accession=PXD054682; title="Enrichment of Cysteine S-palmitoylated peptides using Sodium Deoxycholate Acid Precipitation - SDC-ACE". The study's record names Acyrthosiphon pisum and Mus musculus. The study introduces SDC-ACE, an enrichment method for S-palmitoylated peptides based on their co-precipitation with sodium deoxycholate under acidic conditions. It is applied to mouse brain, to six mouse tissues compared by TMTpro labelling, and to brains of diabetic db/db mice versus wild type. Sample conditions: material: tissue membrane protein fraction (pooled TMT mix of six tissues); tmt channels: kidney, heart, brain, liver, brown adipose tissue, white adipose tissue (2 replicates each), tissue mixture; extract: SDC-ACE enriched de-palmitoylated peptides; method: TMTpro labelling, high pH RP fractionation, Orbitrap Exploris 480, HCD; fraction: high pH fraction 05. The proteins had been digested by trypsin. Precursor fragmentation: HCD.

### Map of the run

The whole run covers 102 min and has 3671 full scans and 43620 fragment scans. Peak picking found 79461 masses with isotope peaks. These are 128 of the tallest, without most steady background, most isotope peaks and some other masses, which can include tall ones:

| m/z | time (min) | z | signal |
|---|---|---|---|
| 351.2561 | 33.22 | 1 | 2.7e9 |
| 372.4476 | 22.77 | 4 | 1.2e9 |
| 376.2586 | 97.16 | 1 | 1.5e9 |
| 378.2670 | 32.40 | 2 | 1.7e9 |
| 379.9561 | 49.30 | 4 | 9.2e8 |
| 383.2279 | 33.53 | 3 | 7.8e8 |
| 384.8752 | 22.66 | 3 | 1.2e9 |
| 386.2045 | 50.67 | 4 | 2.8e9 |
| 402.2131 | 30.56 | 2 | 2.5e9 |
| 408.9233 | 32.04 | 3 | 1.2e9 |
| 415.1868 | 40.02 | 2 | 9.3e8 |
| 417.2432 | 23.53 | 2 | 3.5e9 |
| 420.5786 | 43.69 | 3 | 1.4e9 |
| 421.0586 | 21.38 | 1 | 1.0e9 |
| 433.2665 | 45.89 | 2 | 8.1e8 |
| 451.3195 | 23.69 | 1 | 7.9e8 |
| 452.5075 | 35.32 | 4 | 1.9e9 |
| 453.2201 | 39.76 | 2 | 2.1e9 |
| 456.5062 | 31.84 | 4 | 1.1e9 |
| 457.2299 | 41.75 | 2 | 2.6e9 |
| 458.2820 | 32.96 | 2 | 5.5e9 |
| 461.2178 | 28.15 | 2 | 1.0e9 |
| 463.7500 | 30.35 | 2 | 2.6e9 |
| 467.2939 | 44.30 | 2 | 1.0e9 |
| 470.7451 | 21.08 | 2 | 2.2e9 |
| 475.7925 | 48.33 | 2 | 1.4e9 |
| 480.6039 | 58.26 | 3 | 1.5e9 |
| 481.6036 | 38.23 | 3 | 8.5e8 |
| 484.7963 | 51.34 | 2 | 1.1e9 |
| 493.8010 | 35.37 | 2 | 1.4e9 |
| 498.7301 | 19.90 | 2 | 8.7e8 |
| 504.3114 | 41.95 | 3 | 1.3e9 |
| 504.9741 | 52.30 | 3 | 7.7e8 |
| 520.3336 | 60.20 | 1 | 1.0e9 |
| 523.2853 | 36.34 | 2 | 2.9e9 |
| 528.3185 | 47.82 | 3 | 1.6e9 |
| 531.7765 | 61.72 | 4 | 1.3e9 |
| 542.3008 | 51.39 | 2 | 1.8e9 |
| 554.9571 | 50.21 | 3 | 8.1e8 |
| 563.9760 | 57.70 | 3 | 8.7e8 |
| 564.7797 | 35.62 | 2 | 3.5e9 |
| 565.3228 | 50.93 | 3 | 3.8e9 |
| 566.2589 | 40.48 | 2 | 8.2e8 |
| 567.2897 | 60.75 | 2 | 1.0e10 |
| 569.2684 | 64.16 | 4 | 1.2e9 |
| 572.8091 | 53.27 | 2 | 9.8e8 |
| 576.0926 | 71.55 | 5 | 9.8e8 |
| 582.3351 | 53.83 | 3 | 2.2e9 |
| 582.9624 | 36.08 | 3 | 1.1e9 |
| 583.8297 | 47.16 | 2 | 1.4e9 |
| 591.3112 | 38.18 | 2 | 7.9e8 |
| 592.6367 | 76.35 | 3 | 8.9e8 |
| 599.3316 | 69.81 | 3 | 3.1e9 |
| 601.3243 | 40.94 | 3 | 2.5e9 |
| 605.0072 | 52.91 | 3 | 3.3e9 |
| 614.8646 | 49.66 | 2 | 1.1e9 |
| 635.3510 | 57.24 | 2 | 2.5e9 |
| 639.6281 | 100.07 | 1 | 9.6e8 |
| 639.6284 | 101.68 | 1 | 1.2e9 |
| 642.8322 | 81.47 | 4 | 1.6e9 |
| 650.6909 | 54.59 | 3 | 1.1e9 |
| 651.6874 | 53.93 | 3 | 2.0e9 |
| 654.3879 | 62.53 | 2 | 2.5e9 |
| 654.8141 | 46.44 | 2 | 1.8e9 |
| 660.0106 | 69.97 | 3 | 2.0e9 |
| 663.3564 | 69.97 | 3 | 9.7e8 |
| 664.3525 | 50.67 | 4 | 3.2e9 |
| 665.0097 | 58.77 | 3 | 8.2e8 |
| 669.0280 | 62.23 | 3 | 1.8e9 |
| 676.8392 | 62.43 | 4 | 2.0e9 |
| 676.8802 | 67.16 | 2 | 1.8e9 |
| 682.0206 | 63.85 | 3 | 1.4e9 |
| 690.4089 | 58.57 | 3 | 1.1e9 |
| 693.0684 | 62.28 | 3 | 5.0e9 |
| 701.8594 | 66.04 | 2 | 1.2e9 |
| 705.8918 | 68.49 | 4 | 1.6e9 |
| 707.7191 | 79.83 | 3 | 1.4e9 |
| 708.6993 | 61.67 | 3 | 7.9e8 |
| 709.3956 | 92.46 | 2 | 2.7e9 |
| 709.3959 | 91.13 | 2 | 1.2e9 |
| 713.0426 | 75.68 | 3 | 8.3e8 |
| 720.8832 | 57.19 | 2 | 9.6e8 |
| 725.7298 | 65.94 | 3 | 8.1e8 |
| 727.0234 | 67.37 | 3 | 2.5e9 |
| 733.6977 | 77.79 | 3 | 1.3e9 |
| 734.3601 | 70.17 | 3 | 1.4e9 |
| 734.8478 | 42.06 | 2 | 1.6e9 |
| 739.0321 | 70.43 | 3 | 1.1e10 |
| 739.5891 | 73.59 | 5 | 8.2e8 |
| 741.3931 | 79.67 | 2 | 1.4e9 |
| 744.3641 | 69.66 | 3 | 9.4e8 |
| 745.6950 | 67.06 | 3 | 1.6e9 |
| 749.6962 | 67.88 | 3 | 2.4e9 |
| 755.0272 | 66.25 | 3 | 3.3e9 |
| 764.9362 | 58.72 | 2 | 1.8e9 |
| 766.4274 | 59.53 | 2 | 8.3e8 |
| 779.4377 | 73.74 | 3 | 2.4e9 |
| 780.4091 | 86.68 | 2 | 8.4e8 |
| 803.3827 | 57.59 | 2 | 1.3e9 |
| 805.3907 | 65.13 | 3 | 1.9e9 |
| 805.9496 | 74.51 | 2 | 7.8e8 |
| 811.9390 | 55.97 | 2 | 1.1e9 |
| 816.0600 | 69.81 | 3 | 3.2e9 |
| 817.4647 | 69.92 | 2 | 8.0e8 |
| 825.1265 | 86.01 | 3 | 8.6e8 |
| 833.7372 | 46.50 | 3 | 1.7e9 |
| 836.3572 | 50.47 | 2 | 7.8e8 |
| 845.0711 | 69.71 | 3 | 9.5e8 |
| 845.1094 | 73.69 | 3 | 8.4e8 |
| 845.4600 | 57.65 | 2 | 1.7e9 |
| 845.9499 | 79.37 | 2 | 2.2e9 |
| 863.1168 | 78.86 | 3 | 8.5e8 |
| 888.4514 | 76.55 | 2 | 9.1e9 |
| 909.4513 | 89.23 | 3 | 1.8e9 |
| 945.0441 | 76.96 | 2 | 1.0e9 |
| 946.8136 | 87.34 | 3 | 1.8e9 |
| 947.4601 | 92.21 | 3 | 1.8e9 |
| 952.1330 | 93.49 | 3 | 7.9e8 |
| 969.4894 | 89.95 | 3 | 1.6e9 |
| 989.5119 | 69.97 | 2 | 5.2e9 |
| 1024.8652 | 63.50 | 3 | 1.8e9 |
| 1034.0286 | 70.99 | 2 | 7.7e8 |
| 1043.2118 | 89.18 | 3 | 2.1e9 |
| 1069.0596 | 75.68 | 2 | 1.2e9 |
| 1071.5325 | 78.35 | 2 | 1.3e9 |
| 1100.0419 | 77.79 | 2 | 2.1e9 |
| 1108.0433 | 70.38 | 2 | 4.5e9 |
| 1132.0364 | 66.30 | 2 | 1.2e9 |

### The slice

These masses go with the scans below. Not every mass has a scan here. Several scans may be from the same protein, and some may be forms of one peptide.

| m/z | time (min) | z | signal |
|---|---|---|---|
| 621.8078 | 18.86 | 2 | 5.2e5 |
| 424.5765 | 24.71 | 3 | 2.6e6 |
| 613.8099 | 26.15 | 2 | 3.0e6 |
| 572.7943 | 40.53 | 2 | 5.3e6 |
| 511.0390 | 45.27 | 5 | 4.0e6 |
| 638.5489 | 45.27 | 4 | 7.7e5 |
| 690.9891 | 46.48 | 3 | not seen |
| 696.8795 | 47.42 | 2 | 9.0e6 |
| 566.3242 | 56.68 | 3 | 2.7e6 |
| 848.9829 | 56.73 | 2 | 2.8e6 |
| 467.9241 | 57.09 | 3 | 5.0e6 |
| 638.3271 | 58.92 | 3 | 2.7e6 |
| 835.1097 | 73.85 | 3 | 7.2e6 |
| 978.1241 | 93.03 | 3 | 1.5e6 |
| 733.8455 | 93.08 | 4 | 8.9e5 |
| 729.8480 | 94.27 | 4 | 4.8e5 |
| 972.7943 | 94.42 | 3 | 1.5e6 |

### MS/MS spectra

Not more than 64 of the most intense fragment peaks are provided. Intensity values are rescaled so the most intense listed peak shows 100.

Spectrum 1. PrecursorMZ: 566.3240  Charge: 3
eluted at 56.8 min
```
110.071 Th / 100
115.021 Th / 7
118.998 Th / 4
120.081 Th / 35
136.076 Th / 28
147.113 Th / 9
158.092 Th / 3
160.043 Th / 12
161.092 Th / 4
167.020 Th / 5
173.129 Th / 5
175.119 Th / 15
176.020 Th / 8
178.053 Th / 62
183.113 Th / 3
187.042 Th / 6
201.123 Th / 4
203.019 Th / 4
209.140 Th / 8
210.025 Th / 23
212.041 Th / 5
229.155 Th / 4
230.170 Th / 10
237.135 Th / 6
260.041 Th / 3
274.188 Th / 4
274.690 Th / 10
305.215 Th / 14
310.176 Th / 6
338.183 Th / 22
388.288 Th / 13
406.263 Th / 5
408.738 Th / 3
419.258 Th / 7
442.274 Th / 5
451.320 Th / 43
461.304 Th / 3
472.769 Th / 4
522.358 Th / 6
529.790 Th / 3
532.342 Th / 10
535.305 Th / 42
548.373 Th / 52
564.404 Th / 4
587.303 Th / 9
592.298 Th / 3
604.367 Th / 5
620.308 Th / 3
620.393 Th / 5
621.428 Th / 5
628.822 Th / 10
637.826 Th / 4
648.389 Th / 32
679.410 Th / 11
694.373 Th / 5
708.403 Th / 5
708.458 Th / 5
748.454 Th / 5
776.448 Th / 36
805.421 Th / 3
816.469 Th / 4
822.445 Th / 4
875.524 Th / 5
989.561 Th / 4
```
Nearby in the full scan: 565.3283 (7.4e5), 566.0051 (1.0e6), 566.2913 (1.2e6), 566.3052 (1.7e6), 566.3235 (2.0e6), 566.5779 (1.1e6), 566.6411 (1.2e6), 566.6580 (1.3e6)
Peaks accounted for: 548.373 = y2, 451.320 = y1, 535.305 = b2, 776.448 = b4, 648.389 = b3, 305.215 = whole tag, 274.690 = y2 2+, 748.454 = a4, 620.393 = a3, 708.403 = y3, 875.524 = b5, 406.263 = b1, 822.445 = y4, 989.561 = b6, 805.421 = y4-NH3
Leading candidate: [+304.2071]-TEIQVNC[+57.0215]PK[+304.2071] (near certain, 99%)

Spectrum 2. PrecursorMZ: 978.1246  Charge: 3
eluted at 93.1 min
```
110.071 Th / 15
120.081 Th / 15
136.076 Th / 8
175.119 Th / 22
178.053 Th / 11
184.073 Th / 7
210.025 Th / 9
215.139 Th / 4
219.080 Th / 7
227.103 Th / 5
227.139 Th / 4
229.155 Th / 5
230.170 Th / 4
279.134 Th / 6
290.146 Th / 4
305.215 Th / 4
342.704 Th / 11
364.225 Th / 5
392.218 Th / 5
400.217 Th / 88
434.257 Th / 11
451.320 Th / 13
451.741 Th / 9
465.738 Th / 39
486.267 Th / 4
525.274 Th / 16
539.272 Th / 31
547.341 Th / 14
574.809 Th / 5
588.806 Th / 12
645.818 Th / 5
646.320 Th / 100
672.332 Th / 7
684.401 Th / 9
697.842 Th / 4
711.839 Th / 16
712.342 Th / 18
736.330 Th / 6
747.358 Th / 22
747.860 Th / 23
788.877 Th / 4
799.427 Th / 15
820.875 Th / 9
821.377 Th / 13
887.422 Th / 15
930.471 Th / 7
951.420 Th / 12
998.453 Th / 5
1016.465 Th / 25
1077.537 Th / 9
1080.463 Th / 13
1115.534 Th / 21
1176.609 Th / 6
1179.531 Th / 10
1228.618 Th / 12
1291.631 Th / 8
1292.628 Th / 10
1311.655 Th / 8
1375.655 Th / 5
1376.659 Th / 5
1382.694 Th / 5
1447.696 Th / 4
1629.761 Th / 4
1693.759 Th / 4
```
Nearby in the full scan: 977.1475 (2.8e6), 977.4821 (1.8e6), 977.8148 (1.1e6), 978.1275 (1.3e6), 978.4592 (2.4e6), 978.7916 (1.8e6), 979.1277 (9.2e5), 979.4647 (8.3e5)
Peaks accounted for: 646.320 = b8 2+, 400.217 = b4 2+, 465.738 = b5 2+, 539.272 = b6 2+, 1016.465 = y9-CH4SO, 747.860 = b10 2+ iso1, 175.119 = y1, 747.358 = b10 2+, 1115.534 = y10-CH4SO, 712.342 = b9 2+ iso1, 711.839 = b9 2+, 887.422 = y8-CH4SO, 110.071 = imm. H, 120.081 = imm. F, 799.427 = b4, 547.341 = b2, 1080.463 = y9, 821.377 = b11 2+ iso1, 951.420 = y8, 588.806 = b7 2+, 1228.618 = y11-CH4SO, 342.704 = b3 2+, 434.257 = b1, 1179.531 = y10, 1292.628 = b8 iso1, 684.401 = b3, 1077.537 = b6, 820.875 = b11 2+, 1291.631 = b8, 930.471 = b5, 672.332 = y6-CH4SO, 219.080 = internal-AM[+15.9949], 736.330 = y6, 1176.609 = b7, 1376.659 = y12-CH4SO iso1, 1375.655 = y12-CH4SO, 305.215 = whole tag, 290.146 = y2, 486.267 = y4-CH4SO
Leading candidate: [+304.2071]-ELHDMFVDMAM[+15.9949]LVESQGEM[+15.9949]IDR (near certain, 99%)

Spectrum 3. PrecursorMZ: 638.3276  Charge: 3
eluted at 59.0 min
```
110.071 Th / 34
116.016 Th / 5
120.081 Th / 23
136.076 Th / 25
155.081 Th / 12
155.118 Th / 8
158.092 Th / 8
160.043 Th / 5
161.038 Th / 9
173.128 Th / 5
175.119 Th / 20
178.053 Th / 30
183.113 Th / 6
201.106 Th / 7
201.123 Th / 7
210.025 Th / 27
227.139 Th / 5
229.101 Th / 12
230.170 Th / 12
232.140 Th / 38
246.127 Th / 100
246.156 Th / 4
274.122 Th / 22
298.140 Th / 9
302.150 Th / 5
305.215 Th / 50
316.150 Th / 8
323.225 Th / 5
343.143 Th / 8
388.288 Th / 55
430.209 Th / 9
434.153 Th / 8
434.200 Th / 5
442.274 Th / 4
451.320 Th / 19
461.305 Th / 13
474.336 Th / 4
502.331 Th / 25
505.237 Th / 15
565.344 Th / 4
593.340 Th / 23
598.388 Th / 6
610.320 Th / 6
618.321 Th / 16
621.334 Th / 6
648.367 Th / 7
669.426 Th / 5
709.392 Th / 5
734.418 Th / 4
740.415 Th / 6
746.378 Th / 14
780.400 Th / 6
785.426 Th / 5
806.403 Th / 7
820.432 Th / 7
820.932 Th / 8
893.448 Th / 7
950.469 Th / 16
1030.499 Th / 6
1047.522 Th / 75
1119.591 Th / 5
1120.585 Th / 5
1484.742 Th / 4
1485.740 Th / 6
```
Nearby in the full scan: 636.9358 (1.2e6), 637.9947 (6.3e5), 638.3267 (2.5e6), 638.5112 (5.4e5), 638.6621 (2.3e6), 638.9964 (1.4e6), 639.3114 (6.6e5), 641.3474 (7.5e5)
Peaks accounted for: 246.127 = a2, 1047.522 = y10, 305.215 = whole tag, 232.140 = y2, 120.081 = imm. F, 593.340 = internal-C[+57.0215]K[+304.2071], 274.122 = b2, 175.119 = y1, 618.321 = y6, 950.469 = y9, 505.237 = y5, 746.378 = y7, 155.081 = internal-PG, 430.209 = internal-PGFQ, 434.153 = b3, 820.932 = y12 2+ iso1, 158.092 = y1-NH3, 893.448 = y8, 820.432 = y12 2+, 1030.499 = y10-NH3, 740.415 = y11 2+, 434.200 = y4, 302.150 = internal-PGF, 565.344 = internal-C[+57.0215]K[+304.2071]-CO
Leading candidate: C[+57.0215]IC[+57.0215]K[+304.2071]PGFQLASDGR (near certain, 99%)

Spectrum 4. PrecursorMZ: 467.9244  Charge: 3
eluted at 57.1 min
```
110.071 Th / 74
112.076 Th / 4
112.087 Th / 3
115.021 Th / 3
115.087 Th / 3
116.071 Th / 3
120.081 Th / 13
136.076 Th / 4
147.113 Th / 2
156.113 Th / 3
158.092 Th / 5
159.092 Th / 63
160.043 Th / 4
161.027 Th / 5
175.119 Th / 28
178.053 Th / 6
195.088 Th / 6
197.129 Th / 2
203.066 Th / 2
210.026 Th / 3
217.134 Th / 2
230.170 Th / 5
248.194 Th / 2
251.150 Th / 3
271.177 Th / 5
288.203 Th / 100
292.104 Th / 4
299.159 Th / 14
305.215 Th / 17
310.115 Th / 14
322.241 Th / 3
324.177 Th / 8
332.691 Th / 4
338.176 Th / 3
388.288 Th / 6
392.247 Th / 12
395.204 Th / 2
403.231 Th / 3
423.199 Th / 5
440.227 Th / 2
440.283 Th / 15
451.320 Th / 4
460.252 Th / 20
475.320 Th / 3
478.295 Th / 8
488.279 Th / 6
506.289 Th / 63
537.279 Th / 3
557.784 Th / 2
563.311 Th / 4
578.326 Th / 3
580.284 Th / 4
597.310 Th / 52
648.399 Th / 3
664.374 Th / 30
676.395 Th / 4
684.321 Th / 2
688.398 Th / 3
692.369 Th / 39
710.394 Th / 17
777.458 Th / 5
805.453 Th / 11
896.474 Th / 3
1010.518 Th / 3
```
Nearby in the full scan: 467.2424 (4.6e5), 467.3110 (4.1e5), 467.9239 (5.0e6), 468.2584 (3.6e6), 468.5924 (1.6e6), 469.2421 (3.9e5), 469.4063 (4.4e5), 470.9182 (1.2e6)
Peaks accounted for: 288.203 = y2, 110.071 = imm. H, 506.289 = b2, 159.092 = imm. W, 597.310 = y5, 692.369 = b3, 664.374 = a3, 175.119 = y1, 460.252 = y4, 305.215 = whole tag, 710.394 = y6, 299.159 = y5 2+, 310.115 = internal-HGD, 392.247 = b1, 805.453 = b4, 478.295 = a2, 195.088 = internal-HG, 488.279 = b2-H2O, 271.177 = y2-NH3, 423.199 = internal-LHGD, 777.458 = a4, 158.092 = y1-NH3, 580.284 = y5-NH3, 251.150 = internal-LH, 1010.518 = y8, 896.474 = y7, 112.087 = imm. R-NH3, 403.231 = y3, 557.784 = b7 2+, 440.227 = y7-NH3 2+
Leading candidate: [+304.2071]-SNWLHGDIR (near certain, 99%)

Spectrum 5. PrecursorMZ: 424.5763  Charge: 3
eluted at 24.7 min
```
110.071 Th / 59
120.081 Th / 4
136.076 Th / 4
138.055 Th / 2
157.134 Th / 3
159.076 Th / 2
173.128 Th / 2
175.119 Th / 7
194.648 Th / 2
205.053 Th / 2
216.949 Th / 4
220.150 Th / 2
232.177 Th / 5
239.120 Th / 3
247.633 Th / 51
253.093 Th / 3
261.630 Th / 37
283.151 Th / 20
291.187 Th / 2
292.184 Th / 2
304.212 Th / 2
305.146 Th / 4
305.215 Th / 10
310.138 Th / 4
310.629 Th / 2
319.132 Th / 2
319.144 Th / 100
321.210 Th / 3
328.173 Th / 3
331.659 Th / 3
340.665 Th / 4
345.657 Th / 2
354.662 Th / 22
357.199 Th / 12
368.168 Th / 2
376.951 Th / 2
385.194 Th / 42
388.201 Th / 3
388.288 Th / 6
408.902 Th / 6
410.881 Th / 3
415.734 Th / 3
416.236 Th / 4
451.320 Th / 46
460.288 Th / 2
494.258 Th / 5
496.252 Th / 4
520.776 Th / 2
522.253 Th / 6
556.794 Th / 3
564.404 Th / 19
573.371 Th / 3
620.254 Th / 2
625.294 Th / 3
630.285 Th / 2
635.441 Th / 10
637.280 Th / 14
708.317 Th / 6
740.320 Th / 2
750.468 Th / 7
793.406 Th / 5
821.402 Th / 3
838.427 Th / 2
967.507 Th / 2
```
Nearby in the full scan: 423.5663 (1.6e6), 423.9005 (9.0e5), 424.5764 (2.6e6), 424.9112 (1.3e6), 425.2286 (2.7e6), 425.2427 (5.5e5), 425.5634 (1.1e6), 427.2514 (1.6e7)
Peaks accounted for: 319.144 = b7 2+, 110.071 = imm. H, 451.320 = y1, 385.194 = b5, 261.630 = b6 2+, 354.662 = b8 2+, 564.404 = y2, 637.280 = b7, 357.199 = a5, 305.215 = whole tag, 635.441 = y3, 750.468 = y4, 522.253 = b6, 708.317 = b8, 793.406 = a9, 494.258 = a6, 310.138 = b7-H2O 2+, 821.402 = b9, 328.173 = b4, 253.093 = internal-HD, 310.629 = b7-NH3 2+, 620.254 = b7-NH3, 368.168 = b5-NH3, 345.657 = b8-H2O 2+
Leading candidate: RGGGGHDALK[+304.2071] (near certain, 99%)

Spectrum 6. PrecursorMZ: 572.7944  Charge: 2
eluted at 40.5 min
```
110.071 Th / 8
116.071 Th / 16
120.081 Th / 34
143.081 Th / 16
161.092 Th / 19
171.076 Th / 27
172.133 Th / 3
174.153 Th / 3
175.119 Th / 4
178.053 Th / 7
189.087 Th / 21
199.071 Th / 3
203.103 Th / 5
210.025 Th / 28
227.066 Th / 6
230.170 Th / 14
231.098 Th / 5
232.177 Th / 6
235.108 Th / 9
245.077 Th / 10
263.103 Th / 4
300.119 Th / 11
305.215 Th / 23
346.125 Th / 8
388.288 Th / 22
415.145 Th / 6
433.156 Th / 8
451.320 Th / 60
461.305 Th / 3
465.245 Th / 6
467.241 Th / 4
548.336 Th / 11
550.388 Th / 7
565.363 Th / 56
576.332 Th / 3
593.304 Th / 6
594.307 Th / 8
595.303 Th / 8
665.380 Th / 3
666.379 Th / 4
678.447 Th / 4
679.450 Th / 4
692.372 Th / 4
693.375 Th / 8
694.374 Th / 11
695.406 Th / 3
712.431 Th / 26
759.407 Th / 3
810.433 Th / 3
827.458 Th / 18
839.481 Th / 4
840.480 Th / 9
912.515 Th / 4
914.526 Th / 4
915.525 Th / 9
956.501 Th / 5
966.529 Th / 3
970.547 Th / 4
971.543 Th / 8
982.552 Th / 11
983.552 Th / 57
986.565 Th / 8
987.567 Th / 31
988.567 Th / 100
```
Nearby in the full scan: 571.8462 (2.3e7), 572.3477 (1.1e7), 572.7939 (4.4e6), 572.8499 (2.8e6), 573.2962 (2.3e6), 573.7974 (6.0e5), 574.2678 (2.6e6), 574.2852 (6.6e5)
Peaks accounted for: 451.320 = y1, 565.363 = y2, 120.081 = imm. F, 171.076 = b2-H2O, 712.431 = y3, 305.215 = whole tag, 189.087 = b2, 161.092 = a2, 827.458 = y4, 300.119 = b3-H2O, 548.336 = y2-NH3, 346.125 = internal-TED, 433.156 = b4, 415.145 = b4-H2O, 956.501 = y5, 695.406 = y3-NH3, 810.433 = y4-NH3
Leading candidate: STEDFNK[+304.2071] (near certain, 99%)

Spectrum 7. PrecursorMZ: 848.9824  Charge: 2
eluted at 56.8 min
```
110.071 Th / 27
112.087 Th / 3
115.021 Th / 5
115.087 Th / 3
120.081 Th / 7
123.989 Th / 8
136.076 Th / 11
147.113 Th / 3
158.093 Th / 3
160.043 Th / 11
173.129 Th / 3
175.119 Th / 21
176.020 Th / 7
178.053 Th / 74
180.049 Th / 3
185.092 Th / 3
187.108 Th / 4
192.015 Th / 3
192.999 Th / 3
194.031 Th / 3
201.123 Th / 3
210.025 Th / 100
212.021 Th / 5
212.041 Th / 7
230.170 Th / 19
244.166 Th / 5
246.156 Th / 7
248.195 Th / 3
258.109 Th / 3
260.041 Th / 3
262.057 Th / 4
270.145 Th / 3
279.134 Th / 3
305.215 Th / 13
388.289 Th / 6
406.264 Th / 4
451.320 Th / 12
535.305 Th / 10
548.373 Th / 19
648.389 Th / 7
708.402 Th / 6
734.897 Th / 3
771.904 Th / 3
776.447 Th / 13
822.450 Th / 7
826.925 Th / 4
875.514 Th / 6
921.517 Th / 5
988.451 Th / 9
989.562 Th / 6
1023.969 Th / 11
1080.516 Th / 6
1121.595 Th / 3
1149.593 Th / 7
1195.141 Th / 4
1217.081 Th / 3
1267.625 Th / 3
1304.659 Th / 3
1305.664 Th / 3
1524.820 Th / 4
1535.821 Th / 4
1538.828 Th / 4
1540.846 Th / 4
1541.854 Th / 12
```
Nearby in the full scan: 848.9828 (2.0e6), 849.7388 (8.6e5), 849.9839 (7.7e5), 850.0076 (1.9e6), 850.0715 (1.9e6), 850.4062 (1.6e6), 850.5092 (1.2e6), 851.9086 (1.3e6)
Same neutral mass as scan 1, in a different charge state and at about the same time. Recurring here: that scan's b3, b4, b5, b6, y1, y2, y3 and y4.
Peaks accounted for: 548.373 = y2, 305.215 = whole tag, 776.447 = b4, 451.320 = y1, 535.305 = b2, 1149.593 = b7, 648.389 = b3, 822.450 = y4, 875.514 = b5, 708.402 = y3, 989.562 = b6, 921.517 = y5, 406.264 = b1, 1121.595 = a7
Leading candidate: [+304.2071]-TEIQVNC[+57.0215]PK[+304.2071] (near certain, 99%)

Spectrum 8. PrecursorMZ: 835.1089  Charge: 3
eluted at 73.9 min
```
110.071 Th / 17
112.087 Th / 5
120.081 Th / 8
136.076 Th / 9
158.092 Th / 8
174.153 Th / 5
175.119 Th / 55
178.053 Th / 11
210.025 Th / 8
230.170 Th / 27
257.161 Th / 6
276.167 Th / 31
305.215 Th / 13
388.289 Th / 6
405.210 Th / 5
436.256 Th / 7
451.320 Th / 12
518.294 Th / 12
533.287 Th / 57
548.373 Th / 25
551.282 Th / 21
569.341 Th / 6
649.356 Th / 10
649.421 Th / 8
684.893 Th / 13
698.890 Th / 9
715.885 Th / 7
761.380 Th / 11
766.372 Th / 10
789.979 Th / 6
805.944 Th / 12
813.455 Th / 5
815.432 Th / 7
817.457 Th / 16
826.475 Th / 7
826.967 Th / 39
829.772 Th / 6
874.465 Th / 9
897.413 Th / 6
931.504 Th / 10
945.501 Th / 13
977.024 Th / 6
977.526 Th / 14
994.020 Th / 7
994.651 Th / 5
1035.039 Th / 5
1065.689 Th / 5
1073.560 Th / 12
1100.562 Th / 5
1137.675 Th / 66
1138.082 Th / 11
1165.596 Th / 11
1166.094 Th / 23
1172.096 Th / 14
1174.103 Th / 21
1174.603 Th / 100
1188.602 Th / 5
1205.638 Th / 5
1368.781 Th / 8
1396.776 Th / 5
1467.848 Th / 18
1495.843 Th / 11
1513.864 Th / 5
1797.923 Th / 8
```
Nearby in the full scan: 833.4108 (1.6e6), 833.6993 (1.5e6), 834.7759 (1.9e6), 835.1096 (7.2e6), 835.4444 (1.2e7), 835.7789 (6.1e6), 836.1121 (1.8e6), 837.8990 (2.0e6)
Peaks accounted for: 175.119 = y1, 276.167 = y2, 551.282 = b2, 305.215 = whole tag, 945.501 = y8, 1073.560 = y9, 518.294 = y4, 761.380 = y6, 766.372 = b4, 874.465 = y7, 158.092 = y1-NH3, 436.256 = b1, 715.885 = b7 2+, 815.432 = b9 2+, 897.413 = b5, 977.024 = y14 2+, 112.087 = imm. R-NH3, 405.210 = y3
Leading candidate: [+304.2071]-MDSQMTK[+304.2071]QALNEIETR (near certain, 98%)

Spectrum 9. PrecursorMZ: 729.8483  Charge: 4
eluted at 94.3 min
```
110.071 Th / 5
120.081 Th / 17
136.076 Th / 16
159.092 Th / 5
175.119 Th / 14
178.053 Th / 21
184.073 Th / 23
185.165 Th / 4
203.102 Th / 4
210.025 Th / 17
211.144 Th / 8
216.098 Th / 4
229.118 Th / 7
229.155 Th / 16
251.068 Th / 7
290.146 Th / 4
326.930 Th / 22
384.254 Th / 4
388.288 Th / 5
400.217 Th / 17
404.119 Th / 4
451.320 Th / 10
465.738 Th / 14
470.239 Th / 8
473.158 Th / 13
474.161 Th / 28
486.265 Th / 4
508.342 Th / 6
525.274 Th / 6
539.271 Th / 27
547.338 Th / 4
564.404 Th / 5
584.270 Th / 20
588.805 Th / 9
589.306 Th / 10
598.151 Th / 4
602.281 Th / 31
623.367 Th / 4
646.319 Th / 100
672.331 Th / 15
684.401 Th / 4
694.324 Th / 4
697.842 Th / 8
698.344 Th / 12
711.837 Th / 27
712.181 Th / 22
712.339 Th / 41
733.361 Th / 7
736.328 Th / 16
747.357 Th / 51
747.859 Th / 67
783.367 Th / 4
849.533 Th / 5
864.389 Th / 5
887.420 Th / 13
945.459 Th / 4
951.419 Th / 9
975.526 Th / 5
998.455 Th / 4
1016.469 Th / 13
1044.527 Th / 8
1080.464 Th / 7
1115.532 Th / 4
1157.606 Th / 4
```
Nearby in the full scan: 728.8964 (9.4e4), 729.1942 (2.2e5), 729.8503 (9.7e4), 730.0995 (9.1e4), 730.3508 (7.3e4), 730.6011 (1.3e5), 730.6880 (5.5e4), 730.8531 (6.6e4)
Compared with scan 2, the neutral mass is about 15.99 Da lighter. The peaks in common include that scan's b8 2+, b9 2+, b10 2+, y1, y2, y6, y8 and y9.
Peaks accounted for: 646.319 = b8 2+, 747.859 = b10 2+ iso1, 747.357 = b10 2+, 712.339 = b9 2+ iso1, 711.837 = b9 2+, 539.271 = b6 2+, 120.081 = imm. F, 400.217 = b4 2+, 736.328 = y6, 672.331 = y6-CH4SO, 175.119 = y1, 465.738 = b5 2+, 887.420 = y8-CH4SO, 1016.469 = y9-CH4SO, 589.306 = b7 2+ iso1, 588.805 = b7 2+, 951.419 = y8, 1080.464 = y9, 229.118 = internal-VE, 110.071 = imm. H, 864.389 = y7, 1115.532 = y10-CH4SO, 547.338 = b2, 486.265 = y4-CH4SO, 290.146 = y2, 684.401 = b3, 216.098 = internal-SQ
Leading candidate: [+304.2071]-ELHDMFVDMAMLVESQGEM[+15.9949]IDR (near certain, 99%)

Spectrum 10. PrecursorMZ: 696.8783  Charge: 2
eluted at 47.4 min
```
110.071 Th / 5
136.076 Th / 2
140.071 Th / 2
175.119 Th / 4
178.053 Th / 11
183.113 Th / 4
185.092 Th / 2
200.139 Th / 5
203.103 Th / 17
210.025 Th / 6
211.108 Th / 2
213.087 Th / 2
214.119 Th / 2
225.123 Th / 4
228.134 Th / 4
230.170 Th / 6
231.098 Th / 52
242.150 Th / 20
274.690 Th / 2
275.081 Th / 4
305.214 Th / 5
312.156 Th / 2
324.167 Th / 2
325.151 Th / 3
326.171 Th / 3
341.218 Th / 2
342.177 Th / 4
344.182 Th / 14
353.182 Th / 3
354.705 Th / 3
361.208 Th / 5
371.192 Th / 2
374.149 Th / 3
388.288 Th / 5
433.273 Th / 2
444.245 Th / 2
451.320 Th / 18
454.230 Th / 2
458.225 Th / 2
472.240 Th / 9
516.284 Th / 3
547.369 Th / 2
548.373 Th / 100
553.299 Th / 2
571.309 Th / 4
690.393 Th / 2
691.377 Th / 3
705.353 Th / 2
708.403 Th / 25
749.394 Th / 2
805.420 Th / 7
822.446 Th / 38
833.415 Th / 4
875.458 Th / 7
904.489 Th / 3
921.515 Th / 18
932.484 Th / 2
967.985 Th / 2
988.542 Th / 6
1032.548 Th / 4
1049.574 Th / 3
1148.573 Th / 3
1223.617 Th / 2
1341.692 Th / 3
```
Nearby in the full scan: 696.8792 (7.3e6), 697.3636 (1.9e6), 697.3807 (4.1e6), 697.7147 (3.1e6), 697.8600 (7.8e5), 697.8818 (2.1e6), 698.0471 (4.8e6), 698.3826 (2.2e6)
Relative to scan 1, this peptide measures about 304.21 Da lighter. Shared peaks include that scan's y1, y2, y3 and y4. Shifted by that mass: that scan's b2 to 231.098, b3 to 344.182, b4 to 472.240, b5 to 571.309.
Peaks accounted for: 548.373 = y2, 231.098 = b2, 822.446 = y4, 708.403 = y3, 242.150 = internal-IQ, 451.320 = y1, 921.515 = y5, 203.103 = a2, 344.182 = b3, 472.240 = b4, 805.420 = y4-NH3, 200.139 = internal-QV-CO, 305.214 = whole tag, 228.134 = internal-QV, 275.081 = internal-NC[+57.0215], 1032.548 = y6-NH3, 342.177 = internal-QVN, 571.309 = b5, 1049.574 = y6, 904.489 = y5-NH3, 326.171 = b3-H2O, 691.377 = y3-NH3, 374.149 = internal-VNC[+57.0215], 353.182 = internal-EIQ-H2O, 454.230 = b4-H2O, 690.393 = y3-H2O, 341.218 = internal-IQV, 213.087 = b2-H2O, 214.119 = internal-VN, 371.192 = internal-EIQ, 553.299 = b5-H2O, 444.245 = a4
Leading candidate: TEIQVNC[+57.0215]PK[+304.2071] (near certain, 99%)

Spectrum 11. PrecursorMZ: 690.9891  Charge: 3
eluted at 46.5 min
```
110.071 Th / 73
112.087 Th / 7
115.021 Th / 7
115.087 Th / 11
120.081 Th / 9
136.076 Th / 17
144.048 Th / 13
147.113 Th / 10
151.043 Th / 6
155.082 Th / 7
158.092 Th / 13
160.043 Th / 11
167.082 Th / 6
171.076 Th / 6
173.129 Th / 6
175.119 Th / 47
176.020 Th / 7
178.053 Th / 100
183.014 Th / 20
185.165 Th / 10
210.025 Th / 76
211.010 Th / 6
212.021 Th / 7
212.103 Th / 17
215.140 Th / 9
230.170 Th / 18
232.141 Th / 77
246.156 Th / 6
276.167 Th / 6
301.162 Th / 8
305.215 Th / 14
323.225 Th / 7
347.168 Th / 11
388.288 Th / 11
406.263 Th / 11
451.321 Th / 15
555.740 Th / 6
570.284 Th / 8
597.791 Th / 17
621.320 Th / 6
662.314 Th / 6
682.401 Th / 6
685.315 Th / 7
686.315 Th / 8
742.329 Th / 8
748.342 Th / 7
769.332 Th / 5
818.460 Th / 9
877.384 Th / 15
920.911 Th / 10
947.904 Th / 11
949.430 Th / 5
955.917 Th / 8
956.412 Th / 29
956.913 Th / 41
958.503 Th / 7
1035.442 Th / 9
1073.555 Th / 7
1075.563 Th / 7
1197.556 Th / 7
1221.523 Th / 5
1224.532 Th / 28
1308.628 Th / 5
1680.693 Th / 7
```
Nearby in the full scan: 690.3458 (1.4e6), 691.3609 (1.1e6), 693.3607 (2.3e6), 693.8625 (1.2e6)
Peaks accounted for: 232.141 = y2, 175.119 = y1, 597.791 = b7 2+, 877.384 = y7, 305.215 = whole tag, 158.092 = y1-NH3, 406.263 = b1, 347.168 = y3, 742.329 = b9 2+, 685.315 = precursor-NH3 3+, 748.342 = y6, 112.087 = imm. R-NH3, 662.314 = b8 2+, 949.430 = b5-NH3
Leading candidate: [+304.2071]-TEC[+57.0215]RDIDEC[+57.0215]LQN[+0.9840]GR (near certain, 99%)

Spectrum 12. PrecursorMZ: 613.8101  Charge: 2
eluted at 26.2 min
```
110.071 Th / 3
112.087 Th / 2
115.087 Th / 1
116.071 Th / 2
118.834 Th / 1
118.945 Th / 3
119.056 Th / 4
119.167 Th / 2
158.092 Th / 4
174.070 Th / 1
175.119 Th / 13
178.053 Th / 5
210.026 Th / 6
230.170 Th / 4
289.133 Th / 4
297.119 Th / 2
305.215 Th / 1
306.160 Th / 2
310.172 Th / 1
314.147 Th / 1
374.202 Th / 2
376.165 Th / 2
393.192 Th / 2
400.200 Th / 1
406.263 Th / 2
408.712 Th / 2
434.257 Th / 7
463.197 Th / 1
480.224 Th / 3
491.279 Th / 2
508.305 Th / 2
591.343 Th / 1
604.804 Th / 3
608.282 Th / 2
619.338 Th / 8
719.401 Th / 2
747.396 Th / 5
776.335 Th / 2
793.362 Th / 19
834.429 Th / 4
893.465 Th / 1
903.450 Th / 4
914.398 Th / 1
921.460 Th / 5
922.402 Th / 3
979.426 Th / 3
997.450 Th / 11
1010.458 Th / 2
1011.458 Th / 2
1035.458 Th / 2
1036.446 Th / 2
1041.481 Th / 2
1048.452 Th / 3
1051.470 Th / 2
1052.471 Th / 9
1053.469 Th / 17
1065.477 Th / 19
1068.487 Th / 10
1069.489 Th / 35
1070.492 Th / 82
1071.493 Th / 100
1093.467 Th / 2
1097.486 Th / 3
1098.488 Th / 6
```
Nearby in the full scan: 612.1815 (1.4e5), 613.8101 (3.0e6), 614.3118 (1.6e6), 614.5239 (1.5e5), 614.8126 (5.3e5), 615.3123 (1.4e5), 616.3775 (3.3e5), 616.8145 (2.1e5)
Peaks accounted for: 793.362 = y7, 175.119 = y1, 619.338 = b3, 434.257 = b1, 747.396 = b4, 921.460 = b6, 158.092 = y1-NH3, 903.450 = b6-H2O, 834.429 = b5, 289.133 = y2-NH3, 604.804 = precursor-H2O 2+, 480.224 = y4, 491.279 = b2, 112.087 = imm. R-NH3, 608.282 = y5, 393.192 = y3, 376.165 = y3-NH3, 306.160 = y2, 776.335 = y7-NH3, 406.263 = a1, 719.401 = a4, 591.343 = a3, 893.465 = a6, 463.197 = y4-NH3, 314.147 = internal-GQQ, 305.215 = whole tag
Leading candidate: [+304.2071]-EGQQSSMR (near certain, 99%)

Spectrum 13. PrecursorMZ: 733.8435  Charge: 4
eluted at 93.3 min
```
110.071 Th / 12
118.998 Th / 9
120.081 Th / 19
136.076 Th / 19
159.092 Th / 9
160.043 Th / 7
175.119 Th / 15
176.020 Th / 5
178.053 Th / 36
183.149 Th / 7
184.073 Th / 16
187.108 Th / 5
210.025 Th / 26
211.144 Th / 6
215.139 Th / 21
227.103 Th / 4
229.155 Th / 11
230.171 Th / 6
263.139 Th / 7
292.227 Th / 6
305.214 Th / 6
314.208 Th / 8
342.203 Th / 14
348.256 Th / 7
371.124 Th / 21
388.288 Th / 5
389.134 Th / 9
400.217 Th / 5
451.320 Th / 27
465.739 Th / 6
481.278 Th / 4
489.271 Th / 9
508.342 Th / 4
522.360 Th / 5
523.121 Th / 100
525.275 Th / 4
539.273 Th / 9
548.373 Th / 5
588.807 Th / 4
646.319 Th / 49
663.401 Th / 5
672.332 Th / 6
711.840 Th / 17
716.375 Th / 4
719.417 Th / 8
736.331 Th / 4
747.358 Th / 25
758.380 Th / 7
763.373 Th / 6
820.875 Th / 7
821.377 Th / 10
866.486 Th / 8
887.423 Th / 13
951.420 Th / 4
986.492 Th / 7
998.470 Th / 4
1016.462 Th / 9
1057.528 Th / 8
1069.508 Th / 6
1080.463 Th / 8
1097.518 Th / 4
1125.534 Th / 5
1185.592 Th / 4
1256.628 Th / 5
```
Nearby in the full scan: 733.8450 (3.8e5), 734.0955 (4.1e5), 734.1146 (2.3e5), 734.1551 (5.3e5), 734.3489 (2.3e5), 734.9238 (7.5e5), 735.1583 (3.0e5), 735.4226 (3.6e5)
The same neutral mass as scan 2, in a different charge state and at about the same time. The peaks in common include that scan's b8 2+, b9 2+, b10 2+, b11 2+, y1, y6, y8 and y9.
Peaks accounted for: 646.319 = b8 2+, 747.358 = b10 2+, 120.081 = imm. F, 711.840 = b9 2+, 175.119 = y1, 342.203 = internal-LVE, 887.423 = y8-CH4SO, 110.071 = imm. H, 821.377 = b11 2+ iso1, 539.273 = b6 2+, 1016.462 = y9-CH4SO, 1080.463 = y9, 820.875 = b11 2+, 672.332 = y6-CH4SO, 305.214 = whole tag, 465.739 = b5 2+, 400.217 = b4 2+, 588.807 = b7 2+, 736.331 = y6, 951.420 = y8
Leading candidate: [+304.2071]-ELHDMFVDMAM[+15.9949]LVESQGEM[+15.9949]IDR (near certain, 99%)

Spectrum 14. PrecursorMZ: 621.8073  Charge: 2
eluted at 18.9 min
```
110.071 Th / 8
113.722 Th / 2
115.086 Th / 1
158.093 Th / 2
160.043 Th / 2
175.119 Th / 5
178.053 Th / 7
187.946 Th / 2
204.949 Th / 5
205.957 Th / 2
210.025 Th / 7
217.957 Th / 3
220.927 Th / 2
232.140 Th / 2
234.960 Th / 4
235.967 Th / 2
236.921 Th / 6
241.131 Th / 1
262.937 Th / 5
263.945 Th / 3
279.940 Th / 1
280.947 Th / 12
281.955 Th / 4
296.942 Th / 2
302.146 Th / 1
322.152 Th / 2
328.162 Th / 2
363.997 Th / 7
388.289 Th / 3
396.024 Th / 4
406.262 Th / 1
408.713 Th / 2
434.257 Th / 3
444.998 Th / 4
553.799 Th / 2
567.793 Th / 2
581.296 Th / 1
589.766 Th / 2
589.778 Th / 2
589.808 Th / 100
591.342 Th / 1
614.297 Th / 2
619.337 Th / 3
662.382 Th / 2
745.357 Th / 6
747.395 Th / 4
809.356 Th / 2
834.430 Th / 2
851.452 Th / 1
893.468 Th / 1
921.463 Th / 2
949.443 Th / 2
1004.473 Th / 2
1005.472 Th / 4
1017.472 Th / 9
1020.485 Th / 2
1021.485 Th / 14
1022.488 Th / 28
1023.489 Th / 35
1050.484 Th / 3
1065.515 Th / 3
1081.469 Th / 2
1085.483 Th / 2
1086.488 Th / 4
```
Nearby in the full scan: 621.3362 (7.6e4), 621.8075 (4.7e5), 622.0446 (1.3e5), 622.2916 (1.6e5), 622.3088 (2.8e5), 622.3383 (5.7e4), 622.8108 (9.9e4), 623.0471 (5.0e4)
Relative to scan 12, the neutral mass is about 15.99 Da heavier. The peaks in common include scan 12's b1, b3, b4, b5, b6 and y1. Moved by the same mass: that scan's y2 to 322.152, y7 to 809.356.
Peaks accounted for: 589.808 = precursor-CH4SO 2+, 745.357 = y7-CH4SO, 175.119 = y1, 747.395 = b4, 619.337 = b3, 1050.484 = b7-H2O, 434.257 = b1, 158.093 = y1-NH3, 921.463 = b6, 809.356 = y7, 322.152 = y2, 834.430 = b5, 591.342 = a3, 893.468 = a6, 406.262 = a1
Leading candidate: [+304.2071]-EGQQSSM[+15.9949]R (very likely, 90%)

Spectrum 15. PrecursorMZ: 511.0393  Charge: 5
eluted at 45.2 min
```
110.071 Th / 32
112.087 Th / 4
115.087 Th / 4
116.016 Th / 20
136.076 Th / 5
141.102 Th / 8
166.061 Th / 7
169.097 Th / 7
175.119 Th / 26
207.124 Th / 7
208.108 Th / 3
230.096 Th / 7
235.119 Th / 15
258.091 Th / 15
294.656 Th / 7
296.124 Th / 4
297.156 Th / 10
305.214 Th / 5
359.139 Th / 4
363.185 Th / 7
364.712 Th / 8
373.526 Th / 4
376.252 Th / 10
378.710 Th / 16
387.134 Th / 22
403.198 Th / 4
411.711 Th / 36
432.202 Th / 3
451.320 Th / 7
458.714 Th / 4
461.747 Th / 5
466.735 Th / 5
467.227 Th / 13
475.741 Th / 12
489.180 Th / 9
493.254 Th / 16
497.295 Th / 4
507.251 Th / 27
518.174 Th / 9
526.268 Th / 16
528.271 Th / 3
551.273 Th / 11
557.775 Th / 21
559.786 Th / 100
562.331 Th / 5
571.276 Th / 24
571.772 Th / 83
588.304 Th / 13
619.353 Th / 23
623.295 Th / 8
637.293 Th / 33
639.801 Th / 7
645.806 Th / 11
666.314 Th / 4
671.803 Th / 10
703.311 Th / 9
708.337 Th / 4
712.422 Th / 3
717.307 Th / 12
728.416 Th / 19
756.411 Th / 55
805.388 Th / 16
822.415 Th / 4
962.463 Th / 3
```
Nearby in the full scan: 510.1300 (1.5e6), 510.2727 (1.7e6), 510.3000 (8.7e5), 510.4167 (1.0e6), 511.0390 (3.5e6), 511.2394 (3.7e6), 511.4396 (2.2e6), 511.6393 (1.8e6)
Peaks accounted for: 559.786 = y9 2+, 571.772 = b7 2+, 756.411 = b4, 411.711 = y6 2+, 637.293 = b8 2+, 110.071 = imm. H, 507.251 = b6 2+, 175.119 = y1, 571.276 = y4-NH3, 619.353 = b3, 387.134 = internal-PC[+57.0215]E, 728.416 = a4, 805.388 = y6-NH3, 378.710 = b4 2+, 235.119 = internal-HP, 258.091 = internal-PC[+57.0215], 588.304 = y4, 467.227 = y7-NH3 2+, 717.307 = b9 2+, 475.741 = y7 2+, 551.273 = y9-NH3 2+, 376.252 = b1, 297.156 = internal-PAQ, 518.174 = internal-PC[+57.0215]EM, 141.102 = internal-PA-CO, 363.185 = y5 2+, 639.801 = y10 2+, 207.124 = internal-HP-CO, 169.097 = internal-PA, 230.096 = internal-PC[+57.0215]-CO, 294.656 = y4 2+, 562.331 = b2, 305.214 = whole tag, 822.415 = y6, 403.198 = y6-NH3 2+, 708.337 = y5-NH3, 373.526 = y9 3+, 112.087 = imm. R-NH3
Leading candidate: [+304.2071]-AWGHPC[+57.0215]EMC[+57.0215]PAQPHPC[+57.0215]RR (near certain, 99%)

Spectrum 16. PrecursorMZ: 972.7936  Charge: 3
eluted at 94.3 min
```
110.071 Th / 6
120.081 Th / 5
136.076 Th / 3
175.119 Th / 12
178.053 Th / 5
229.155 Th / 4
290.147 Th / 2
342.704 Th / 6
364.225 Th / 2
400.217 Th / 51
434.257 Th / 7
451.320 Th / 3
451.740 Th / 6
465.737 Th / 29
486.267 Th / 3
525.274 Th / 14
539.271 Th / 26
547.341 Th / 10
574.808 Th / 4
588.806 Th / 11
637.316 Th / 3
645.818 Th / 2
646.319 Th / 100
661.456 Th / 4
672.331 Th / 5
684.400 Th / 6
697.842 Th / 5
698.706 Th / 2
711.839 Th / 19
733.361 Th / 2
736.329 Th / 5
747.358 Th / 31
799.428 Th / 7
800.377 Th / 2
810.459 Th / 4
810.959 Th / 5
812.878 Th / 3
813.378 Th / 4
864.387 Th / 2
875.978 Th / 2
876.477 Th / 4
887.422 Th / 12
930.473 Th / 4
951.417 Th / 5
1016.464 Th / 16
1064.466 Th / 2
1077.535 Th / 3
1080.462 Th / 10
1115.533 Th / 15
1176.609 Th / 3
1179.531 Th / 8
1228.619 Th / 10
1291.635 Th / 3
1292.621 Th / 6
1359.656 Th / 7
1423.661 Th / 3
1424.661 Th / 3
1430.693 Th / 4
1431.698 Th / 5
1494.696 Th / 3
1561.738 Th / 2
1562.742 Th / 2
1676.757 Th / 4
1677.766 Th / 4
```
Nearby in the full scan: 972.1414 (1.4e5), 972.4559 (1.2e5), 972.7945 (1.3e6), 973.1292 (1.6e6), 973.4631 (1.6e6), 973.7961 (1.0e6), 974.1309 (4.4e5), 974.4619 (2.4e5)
The same neutral mass as scan 9, at another charge and at about the same time. Shared peaks include that scan's b9 2+, b10 2+, y1, y2, y6, y7, y8 and y9.
Peaks accounted for: 646.319 = b8 2+, 400.217 = b4 2+, 747.358 = b10 2+, 465.737 = b5 2+, 539.271 = b6 2+, 711.839 = b9 2+, 1016.464 = y9-CH4SO, 1115.533 = y10-CH4SO, 175.119 = y1, 887.422 = y8-CH4SO, 588.806 = b7 2+, 1228.619 = y11-CH4SO, 1080.462 = y9, 547.341 = b2, 1179.531 = y10, 1359.656 = y12-CH4SO, 799.428 = b4, 434.257 = b1, 342.704 = b3 2+, 110.071 = imm. H, 684.400 = b3, 1292.621 = y11, 951.417 = y8, 120.081 = imm. F, 736.329 = y6, 672.331 = y6-CH4SO, 1431.698 = y13-CH4SO iso1, 1430.693 = y13-CH4SO, 1677.766 = y15-CH4SO iso1, 930.473 = b5, 813.378 = y14 2+, 1676.757 = y15-CH4SO, 1291.635 = b8, 1424.661 = y12 iso1, 486.267 = y4-CH4SO, 1077.535 = b6, 1423.661 = y12, 1176.609 = b7, 1494.696 = y13, 637.316 = b8-H2O 2+, 812.878 = b11 2+, 864.387 = y7, 1562.742 = y14-CH4SO iso1, 290.147 = y2, 1561.738 = y14-CH4SO
Leading candidate: [+304.2071]-ELHDMFVDMAMLVESQGEM[+15.9949]IDR (near certain, 99%)

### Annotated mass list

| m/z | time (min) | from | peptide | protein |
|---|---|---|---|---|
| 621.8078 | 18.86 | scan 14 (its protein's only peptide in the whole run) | [+304.2071]-EGQQSSM[+15.9949]R | Arnt2 (or a close relative) (rests on one peptide) |
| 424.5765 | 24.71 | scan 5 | RGGGGHDALK[+304.2071] | Fbn1 |
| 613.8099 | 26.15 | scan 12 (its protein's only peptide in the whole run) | [+304.2071]-EGQQSSMR | Arnt2 (or a close relative) (rests on one peptide) |
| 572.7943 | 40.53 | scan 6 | STEDFNK[+304.2071] | Fbn1 |
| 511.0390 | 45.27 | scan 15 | [+304.2071]-AWGHPC[+57.0215]EMC[+57.0215]PAQPHPC[+57.0215]RR | Fbn1 |
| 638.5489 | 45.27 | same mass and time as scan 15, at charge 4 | [+304.2071]-AWGHPC[+57.0215]EMC[+57.0215]PAQPHPC[+57.0215]RR | Fbn1 |
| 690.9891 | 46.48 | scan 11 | [+304.2071]-TEC[+57.0215]RDIDEC[+57.0215]LQN[+0.9840]GR | Fbn1 |
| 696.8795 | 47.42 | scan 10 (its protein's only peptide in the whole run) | TEIQVNC[+57.0215]PK[+304.2071] | Sypl1 (rests on one peptide) |
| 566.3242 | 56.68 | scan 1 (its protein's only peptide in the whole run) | [+304.2071]-TEIQVNC[+57.0215]PK[+304.2071] | Sypl1 (rests on one peptide) |
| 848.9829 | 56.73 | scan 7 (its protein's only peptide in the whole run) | [+304.2071]-TEIQVNC[+57.0215]PK[+304.2071] | Sypl1 (rests on one peptide) |
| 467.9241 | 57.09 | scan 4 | [+304.2071]-SNWLHGDIR | Selenbp2 (or a close relative) |
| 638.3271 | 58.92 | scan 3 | C[+57.0215]IC[+57.0215]K[+304.2071]PGFQLASDGR | Fbn1 |
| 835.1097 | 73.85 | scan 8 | [+304.2071]-MDSQMTK[+304.2071]QALNEIETR | Stx1b |
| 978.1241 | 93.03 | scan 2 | [+304.2071]-ELHDMFVDMAM[+15.9949]LVESQGEM[+15.9949]IDR | Stx1b |
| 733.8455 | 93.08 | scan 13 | [+304.2071]-ELHDMFVDMAM[+15.9949]LVESQGEM[+15.9949]IDR | Stx1b |
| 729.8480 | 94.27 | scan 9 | [+304.2071]-ELHDMFVDMAMLVESQGEM[+15.9949]IDR | Stx1b |
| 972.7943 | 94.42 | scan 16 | [+304.2071]-ELHDMFVDMAMLVESQGEM[+15.9949]IDR | Stx1b |

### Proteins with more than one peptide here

- Scans 2, 8, 9, 13 and 16: 2 peptides of Syntaxin-1B (Stx1b, P61264). These scans cover residues 182-197 and 210-231 of its 288 residues.
- Scans 3, 5, 6, 11 and 15: 5 peptides of Fibrillin-1 (Fbn1, Q61554). These scans cover residues 45-54, 216-233, 381-387, 528-541 and 598-611 of its 2873 residues.